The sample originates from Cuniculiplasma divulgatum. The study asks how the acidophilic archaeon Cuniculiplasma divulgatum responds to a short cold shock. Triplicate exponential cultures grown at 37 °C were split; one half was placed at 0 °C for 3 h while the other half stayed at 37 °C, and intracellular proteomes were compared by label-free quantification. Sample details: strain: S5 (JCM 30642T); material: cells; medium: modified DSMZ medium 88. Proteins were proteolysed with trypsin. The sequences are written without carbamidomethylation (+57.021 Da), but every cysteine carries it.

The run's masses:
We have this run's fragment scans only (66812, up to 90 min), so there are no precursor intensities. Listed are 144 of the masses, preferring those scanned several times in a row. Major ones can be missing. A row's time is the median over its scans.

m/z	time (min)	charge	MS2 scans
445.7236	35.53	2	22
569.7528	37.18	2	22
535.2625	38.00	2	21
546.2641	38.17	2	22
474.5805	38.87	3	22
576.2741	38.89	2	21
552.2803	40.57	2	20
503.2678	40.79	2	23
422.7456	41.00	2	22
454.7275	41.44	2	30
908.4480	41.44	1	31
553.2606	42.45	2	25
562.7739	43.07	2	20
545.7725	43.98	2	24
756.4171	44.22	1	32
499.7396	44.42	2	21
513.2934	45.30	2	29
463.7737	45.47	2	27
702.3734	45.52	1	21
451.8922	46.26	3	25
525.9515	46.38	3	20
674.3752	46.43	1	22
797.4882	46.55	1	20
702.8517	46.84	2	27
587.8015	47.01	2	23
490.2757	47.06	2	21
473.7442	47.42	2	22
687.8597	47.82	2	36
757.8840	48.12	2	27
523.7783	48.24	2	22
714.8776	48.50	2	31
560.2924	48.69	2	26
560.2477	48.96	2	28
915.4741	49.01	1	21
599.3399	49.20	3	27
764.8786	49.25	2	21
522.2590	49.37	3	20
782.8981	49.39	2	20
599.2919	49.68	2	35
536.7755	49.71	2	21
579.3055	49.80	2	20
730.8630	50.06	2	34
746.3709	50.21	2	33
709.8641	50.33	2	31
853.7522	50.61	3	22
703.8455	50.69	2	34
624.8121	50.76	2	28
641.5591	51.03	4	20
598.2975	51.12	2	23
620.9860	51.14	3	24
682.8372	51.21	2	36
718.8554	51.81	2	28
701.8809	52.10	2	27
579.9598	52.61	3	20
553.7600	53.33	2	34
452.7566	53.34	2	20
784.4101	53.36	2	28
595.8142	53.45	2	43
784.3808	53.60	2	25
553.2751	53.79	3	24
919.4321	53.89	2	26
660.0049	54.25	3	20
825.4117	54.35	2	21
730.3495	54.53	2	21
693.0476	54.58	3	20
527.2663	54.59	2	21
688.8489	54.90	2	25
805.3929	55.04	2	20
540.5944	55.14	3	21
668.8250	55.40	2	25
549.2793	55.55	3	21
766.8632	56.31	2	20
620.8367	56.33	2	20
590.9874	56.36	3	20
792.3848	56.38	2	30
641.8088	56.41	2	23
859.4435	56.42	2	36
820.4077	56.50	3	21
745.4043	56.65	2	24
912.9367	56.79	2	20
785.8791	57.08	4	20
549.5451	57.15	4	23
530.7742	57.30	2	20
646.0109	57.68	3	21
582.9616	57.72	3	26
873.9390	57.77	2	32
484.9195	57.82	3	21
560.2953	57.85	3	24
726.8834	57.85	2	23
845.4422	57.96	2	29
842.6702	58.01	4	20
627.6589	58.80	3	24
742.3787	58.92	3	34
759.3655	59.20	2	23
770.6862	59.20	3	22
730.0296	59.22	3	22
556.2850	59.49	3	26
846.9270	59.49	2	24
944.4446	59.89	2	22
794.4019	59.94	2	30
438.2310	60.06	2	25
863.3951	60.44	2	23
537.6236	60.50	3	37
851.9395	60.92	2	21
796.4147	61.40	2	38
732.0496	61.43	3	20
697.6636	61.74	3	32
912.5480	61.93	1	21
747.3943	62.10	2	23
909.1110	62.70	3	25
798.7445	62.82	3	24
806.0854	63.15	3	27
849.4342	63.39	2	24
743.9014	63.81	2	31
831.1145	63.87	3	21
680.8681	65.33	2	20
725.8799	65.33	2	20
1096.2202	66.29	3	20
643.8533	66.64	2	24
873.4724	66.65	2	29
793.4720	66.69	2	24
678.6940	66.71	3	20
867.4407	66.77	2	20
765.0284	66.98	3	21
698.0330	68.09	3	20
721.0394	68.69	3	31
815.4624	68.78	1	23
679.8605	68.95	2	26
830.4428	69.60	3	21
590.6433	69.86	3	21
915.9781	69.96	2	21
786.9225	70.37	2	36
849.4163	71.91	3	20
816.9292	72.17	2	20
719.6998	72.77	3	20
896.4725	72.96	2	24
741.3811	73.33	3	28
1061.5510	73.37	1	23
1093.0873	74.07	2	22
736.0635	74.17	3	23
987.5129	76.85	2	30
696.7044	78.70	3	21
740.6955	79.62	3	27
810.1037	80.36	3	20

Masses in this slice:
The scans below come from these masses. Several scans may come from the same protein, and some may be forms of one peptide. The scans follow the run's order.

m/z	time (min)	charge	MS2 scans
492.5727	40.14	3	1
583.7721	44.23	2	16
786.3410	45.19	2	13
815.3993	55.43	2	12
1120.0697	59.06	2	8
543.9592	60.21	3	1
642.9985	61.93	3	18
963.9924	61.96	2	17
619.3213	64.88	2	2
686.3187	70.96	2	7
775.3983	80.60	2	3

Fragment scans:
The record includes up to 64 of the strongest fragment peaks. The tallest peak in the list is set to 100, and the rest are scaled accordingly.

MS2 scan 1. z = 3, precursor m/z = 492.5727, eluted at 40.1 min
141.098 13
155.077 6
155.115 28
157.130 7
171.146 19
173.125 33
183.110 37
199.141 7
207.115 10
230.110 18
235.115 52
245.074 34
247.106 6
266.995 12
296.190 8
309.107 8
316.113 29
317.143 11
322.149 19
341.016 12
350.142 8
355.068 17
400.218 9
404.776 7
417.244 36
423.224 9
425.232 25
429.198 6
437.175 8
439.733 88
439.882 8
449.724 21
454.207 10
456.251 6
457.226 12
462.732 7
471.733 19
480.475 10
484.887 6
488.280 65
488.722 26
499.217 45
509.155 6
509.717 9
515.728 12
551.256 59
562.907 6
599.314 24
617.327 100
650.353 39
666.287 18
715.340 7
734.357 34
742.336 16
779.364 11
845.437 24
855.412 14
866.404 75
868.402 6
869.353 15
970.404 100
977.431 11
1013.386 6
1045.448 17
Fragment ions: none made
Shortlist: none found

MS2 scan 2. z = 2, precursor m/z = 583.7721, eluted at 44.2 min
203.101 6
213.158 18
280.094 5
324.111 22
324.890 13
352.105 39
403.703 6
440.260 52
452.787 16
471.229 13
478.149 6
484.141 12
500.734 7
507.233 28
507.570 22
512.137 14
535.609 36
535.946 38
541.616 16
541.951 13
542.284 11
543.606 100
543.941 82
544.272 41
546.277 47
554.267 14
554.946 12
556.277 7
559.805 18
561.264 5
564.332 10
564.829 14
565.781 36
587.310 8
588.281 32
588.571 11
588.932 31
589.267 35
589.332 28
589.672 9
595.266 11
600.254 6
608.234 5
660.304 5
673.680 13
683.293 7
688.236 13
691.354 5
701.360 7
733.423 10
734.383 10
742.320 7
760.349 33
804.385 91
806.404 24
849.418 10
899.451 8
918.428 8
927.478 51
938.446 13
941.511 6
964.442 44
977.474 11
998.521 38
Fragment ions: 587.310 (y5); 734.383 (y6); 849.418 (y7); 964.442 (y8); 203.101 (b2)
Shortlist: {"TTDDFTPDVR": 0.90}
From: DNA polymerase (CPM_0484, A0A1N5TB13)

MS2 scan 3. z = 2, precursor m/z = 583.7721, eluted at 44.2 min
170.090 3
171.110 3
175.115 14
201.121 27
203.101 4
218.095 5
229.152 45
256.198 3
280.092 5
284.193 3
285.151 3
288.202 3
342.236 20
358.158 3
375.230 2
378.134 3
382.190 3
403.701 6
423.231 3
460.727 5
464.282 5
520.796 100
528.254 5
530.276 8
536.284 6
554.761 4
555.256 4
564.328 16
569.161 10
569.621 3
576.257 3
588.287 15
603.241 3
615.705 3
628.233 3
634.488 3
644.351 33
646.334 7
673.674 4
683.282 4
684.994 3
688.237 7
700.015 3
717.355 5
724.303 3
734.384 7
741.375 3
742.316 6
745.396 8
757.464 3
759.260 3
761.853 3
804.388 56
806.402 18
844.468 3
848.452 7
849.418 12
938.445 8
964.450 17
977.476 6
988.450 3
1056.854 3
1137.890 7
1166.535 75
Same precursor as scan 2 and at about the same time. Recurring here: that scan's b2, y6, y7 and y8.
Fragment ions: 734.384 (y6); 849.418 (y7); 964.450 (y8); 203.101 (b2); 285.151 (y5-H2O^2+); 717.355 (y6-NH3); 1166.535 (parent)
Shortlist: {"TTDDFTPDVR": 0.90}
From: DNA polymerase (CPM_0484, A0A1N5TB13)

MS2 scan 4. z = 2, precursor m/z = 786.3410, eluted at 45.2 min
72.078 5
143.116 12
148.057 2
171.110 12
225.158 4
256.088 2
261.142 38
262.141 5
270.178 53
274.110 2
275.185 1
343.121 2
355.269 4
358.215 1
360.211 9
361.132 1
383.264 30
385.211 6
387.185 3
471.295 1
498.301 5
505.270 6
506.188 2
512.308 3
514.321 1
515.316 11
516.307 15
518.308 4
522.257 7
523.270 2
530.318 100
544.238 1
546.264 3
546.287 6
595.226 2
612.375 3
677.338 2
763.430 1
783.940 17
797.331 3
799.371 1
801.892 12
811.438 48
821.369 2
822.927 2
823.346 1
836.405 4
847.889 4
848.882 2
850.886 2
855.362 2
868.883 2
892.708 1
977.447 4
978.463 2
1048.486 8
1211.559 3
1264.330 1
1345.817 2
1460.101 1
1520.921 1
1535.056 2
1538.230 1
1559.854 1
Fragment ions: 677.338 (y6); 977.447 (y9); 1048.486 (y10); 1211.559 (y11); 361.132 (b4); 595.226 (b6); 256.088 (b3-H2O); 343.121 (b4-H2O); 506.188 (b5-H2O); 72.078 (imm. V)
Shortlist: {"DSASYANADSMANVR": 0.90}
From: DNA polymerase (CPM_0484, A0A1N5TB13)

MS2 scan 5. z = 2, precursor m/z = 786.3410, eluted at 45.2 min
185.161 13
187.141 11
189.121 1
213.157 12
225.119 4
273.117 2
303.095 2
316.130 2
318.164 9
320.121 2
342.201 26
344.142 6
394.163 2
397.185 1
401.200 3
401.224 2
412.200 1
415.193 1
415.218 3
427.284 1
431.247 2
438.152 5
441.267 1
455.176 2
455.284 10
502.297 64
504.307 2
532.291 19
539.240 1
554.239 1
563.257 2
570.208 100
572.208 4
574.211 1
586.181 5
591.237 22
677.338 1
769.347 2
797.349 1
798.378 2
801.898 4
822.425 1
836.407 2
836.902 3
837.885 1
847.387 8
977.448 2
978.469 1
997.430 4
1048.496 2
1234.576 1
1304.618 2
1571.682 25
Same precursor as scan 4 and at about the same time. Recurring here: that scan's y6, y9 and y10.
Fragment ions: 677.338 (y6); 977.448 (y9); 1048.496 (y10); 1571.682 (parent)
Shortlist: {"DSASYANADSMANVR": 0.60, "anything else": 0.40}
From: DNA polymerase (CPM_0484, A0A1N5TB13), if the peptide is right

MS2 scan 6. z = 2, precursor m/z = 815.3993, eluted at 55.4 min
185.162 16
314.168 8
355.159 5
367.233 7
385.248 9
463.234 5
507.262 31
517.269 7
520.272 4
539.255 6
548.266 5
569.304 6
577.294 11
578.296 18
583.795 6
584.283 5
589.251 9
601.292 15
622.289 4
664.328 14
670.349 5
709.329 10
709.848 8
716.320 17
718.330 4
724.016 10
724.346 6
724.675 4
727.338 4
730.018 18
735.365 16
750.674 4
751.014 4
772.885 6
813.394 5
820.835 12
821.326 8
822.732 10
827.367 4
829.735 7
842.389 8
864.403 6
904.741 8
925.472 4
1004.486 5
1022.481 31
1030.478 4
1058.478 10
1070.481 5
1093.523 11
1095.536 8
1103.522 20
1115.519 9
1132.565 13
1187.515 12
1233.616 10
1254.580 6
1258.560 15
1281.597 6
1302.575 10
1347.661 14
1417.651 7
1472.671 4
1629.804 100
Fragment ions: 1254.580 (y12); 1417.651 (y13); 709.329 (y13^2+); 548.266 (b5); 185.162 (a2); 1629.804 (parent)
Shortlist: {"VIYGDTDSVFIESGK": 0.60, "anything else": 0.40}
From: DNA polymerase (CPM_0484, A0A1N5TB13), if the peptide is right

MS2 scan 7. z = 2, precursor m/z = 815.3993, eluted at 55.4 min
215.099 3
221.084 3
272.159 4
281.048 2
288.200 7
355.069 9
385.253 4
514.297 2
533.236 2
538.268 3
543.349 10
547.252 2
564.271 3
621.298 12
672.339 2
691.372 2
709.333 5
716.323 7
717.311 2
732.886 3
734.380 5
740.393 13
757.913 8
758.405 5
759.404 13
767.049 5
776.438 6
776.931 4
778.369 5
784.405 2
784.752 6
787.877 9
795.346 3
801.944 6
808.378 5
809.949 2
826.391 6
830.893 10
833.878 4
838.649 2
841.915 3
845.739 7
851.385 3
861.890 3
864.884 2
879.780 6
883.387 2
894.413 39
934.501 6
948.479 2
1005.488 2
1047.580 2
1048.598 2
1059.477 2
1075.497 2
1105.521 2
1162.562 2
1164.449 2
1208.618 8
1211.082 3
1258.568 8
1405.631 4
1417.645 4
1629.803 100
Fragment ions: 1417.645 (y13); 709.333 (y13^2+); 851.385 (b8); 1629.803 (parent)
Shortlist: {"VIYGDTDSVFIESGK": 0.60, "anything else": 0.40}
From: DNA polymerase (CPM_0484, A0A1N5TB13), if the peptide is right

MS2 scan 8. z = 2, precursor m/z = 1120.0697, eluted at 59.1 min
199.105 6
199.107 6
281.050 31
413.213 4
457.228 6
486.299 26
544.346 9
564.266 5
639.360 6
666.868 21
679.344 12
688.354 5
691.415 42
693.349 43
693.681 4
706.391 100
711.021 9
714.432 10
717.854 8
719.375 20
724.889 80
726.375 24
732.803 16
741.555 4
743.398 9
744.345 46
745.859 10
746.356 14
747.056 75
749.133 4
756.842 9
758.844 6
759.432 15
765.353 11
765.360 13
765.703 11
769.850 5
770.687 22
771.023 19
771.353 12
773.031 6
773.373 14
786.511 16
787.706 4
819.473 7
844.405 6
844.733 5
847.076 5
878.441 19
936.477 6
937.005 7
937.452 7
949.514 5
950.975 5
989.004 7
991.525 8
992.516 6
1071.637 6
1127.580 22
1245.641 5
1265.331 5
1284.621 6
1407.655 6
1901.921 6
Fragment ions: none made
Shortlist: no confident match

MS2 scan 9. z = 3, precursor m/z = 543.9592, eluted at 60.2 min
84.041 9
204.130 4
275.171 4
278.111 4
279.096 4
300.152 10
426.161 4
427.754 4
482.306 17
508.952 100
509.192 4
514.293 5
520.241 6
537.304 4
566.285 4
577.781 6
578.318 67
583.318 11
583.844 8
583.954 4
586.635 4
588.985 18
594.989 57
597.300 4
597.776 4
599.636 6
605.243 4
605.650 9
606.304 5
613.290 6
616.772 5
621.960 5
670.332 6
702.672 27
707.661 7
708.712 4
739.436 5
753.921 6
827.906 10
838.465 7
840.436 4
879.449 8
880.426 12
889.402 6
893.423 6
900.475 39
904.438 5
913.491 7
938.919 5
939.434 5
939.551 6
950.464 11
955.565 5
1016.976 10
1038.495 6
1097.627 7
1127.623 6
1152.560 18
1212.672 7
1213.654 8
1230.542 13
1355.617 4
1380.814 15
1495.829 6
Fragment ions: none made
Shortlist: no confident match

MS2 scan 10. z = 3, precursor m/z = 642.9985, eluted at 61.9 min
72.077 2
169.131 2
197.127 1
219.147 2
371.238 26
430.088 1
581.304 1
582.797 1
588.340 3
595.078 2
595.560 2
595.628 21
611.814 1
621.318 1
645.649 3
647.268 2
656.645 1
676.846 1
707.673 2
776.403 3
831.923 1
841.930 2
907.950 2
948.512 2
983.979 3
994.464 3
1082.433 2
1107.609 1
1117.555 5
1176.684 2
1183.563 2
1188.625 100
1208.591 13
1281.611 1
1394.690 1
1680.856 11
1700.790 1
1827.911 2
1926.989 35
Fragment ions: 1107.609 (y10); 776.403 (y14^2+); 1680.856 (y15); 1827.911 (y16); 831.923 (y15-H2O^2+); 219.147 (a2); 1926.989 (parent)
Shortlist: {"VFESLDEPIHLVEQGSK": 0.90}
From: DNA polymerase (CPM_0484, A0A1N5TB13)

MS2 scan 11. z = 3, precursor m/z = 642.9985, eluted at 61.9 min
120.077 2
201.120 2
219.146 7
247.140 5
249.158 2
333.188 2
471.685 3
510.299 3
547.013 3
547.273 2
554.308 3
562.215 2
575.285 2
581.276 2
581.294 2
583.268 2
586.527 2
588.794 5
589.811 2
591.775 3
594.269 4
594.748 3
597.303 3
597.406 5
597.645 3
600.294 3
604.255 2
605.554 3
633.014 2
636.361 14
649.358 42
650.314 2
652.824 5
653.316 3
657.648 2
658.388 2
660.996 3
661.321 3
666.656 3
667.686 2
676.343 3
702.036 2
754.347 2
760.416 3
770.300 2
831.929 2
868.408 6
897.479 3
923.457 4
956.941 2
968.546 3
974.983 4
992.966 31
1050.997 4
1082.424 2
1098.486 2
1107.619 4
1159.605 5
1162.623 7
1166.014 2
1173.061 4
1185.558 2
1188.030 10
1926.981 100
Fragment ions: 760.416 (y7); 897.479 (y8); 1107.619 (y10); 554.308 (y10^2+); 676.343 (y12^2+); 247.140 (b2); 831.929 (y15-H2O^2+); 575.285 (b10-H2O^2+); 219.146 (a2); 1926.981 (parent); 120.077 (imm. F)
Shortlist: {"VFESLDEPIHLVEQGSK": 0.90}
From: DNA polymerase (CPM_0484, A0A1N5TB13)

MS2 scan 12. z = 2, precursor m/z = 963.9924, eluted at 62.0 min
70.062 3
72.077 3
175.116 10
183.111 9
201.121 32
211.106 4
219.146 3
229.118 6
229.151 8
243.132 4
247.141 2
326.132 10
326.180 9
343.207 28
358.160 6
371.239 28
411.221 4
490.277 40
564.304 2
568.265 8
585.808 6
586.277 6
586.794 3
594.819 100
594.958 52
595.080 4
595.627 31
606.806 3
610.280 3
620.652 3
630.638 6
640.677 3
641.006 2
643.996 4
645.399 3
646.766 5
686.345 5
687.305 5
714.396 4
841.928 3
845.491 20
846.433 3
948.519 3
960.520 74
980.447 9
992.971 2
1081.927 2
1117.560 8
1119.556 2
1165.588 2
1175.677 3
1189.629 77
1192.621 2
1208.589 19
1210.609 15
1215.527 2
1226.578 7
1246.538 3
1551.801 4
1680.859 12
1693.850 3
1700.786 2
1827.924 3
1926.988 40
Fragment ions: 1551.801 (y14); 1680.859 (y15); 1827.924 (y16); 247.141 (b2); 1693.850 (b15); 219.146 (a2); 1926.988 (parent); 70.062 (imm. P)
Shortlist: {"VFESLDEPIHLVEQGSK": 0.90}
From: DNA polymerase (CPM_0484, A0A1N5TB13)

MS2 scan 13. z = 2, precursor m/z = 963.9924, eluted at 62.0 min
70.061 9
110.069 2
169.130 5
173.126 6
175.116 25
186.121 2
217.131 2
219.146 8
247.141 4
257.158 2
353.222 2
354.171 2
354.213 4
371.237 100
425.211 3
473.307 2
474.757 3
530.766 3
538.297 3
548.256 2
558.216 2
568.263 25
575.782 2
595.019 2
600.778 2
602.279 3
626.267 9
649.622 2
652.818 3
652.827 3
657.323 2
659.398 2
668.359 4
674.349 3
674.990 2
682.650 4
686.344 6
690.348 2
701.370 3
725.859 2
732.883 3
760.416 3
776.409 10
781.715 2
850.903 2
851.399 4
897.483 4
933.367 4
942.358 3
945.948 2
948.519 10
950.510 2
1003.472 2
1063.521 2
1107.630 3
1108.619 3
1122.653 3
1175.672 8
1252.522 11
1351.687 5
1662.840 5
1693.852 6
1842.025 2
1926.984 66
Same neutral mass as scan 11, at another charge and at about the same time. The peaks in common include that scan's b2, y7, y8 and y10.
Fragment ions: 760.416 (y7); 897.483 (y8); 1107.630 (y10); 1351.687 (y12); 732.883 (y13^2+); 776.409 (y14^2+); 247.141 (b2); 1693.852 (b15); 1662.840 (y15-H2O); 219.146 (a2); 1926.984 (parent); 110.069 (imm. H)
Shortlist: {"VFESLDEPIHLVEQGSK": 0.90}
From: DNA polymerase (CPM_0484, A0A1N5TB13)

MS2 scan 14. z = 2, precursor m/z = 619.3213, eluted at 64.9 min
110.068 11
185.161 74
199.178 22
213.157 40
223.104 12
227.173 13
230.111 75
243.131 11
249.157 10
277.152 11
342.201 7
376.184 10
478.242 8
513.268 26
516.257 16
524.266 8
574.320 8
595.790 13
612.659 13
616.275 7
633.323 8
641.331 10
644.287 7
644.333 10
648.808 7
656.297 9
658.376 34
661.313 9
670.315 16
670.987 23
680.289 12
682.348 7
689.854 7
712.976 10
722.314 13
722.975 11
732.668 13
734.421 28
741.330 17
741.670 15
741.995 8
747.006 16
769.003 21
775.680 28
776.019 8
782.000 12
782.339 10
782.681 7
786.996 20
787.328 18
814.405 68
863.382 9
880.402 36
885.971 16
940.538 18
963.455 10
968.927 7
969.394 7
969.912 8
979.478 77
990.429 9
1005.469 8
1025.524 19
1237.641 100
Fragment ions: 734.421 (y6); 1237.641 (parent)
Shortlist: {"TSDTVLEIFGR": 0.60, "anything else": 0.40}
From: DNA polymerase (CPM_0484, A0A1N5TB13), if the peptide is right

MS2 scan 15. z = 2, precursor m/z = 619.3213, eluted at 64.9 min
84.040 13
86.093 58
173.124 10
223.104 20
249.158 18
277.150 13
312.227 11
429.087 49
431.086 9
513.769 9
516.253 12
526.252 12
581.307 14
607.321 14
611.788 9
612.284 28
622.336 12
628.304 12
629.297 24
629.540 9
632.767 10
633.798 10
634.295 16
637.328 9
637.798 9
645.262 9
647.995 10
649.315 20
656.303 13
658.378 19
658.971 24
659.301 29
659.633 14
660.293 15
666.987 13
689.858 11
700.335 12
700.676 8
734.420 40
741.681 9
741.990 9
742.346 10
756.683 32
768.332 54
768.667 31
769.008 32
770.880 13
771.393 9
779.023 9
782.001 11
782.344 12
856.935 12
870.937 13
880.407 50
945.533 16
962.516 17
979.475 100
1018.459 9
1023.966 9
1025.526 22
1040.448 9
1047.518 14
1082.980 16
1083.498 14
Fragment ions: 734.420 (y6)
Shortlist: {"TSDTVLEIFGR": 0.60, "anything else": 0.40}
From: DNA polymerase (CPM_0484, A0A1N5TB13), if the peptide is right

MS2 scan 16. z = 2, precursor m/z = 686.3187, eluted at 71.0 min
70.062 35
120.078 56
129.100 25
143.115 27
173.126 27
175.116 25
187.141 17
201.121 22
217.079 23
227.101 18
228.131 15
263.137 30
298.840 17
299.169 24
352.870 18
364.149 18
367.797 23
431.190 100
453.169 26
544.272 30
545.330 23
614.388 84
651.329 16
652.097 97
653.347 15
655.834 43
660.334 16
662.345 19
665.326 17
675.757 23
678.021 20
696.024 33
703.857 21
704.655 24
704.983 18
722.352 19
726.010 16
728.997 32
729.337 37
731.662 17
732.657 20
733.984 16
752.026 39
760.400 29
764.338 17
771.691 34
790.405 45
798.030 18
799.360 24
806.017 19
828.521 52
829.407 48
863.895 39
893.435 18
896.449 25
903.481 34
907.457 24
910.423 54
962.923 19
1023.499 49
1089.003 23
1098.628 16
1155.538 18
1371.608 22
Fragment ions: none made
Shortlist: unidentified

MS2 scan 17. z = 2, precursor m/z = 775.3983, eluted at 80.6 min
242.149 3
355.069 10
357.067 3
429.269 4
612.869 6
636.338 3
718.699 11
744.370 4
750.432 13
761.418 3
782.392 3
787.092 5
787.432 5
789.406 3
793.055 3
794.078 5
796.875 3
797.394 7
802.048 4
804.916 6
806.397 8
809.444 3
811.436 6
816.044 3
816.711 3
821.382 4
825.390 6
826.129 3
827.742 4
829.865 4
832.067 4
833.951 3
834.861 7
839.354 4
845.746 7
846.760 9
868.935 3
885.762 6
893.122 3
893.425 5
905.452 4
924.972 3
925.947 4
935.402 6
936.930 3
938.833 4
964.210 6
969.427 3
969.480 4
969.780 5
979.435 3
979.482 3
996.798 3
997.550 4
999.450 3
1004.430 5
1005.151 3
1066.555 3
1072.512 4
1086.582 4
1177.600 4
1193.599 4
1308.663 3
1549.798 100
Fragment ions: 636.338 (y5); 1177.600 (y10); 1308.663 (y11); 242.149 (b3); 1549.798 (parent)
Shortlist: {"AGIMEIADIFDINK": 0.60, "anything else": 0.40}
From: G-protein chaperone of isobutyryl-CoA mutase (CSP5_0926, A0A1N5UEJ6), if the peptide is right

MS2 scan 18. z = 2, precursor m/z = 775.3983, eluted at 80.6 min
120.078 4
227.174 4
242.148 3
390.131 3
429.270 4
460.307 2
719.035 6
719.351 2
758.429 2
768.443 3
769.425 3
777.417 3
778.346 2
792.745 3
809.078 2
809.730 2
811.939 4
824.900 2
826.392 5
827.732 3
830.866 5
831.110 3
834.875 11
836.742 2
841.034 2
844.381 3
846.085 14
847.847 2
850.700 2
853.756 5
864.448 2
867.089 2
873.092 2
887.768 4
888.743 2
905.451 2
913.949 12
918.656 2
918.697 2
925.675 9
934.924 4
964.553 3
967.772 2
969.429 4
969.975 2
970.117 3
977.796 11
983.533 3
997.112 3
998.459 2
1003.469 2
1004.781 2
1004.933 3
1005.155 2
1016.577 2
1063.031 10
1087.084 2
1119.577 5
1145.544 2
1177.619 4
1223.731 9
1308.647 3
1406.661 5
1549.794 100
Fragment ions: 864.448 (y7); 1177.619 (y10); 1308.647 (y11); 242.148 (b3); 1549.794 (parent); 120.078 (imm. F)
Shortlist: {"AGIMEIADIFDINK": 0.60, "anything else": 0.40}
From: G-protein chaperone of isobutyryl-CoA mutase (CSP5_0926, A0A1N5UEJ6), if the peptide is right

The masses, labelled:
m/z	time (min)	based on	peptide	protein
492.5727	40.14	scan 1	unknown	-
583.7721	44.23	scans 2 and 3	TTDDFTPDVR	DNA polymerase (A0A1N5TB13)
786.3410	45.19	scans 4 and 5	DSASYANADSMANVR	DNA polymerase (A0A1N5TB13)
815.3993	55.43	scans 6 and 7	VIYGDTDSVFIESGK (uncertain)	DNA polymerase (A0A1N5TB13), if the peptide is right
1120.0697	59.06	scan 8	unknown	-
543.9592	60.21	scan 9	unknown	-
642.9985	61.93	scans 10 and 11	VFESLDEPIHLVEQGSK	DNA polymerase (A0A1N5TB13)
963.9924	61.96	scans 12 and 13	VFESLDEPIHLVEQGSK	DNA polymerase (A0A1N5TB13)
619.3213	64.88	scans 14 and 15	TSDTVLEIFGR (uncertain)	DNA polymerase (A0A1N5TB13), if the peptide is right
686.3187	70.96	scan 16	unknown	-
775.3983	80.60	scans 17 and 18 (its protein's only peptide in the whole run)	AGIMEIADIFDINK (uncertain)	G-protein chaperone of isobutyryl-CoA mutase (A0A1N5UEJ6), if the peptide is right (rests on one peptide)

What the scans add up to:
- Scans 2, 3, 4, 10, 11, 12 and 13: 3 peptides of DNA polymerase (CPM_0484, A0A1N5TB13). These scans cover residues 149-158, 679-693 and 754-770 of its 792 residues. Scans 5, 6, 7, 14 and 15 may belong here too.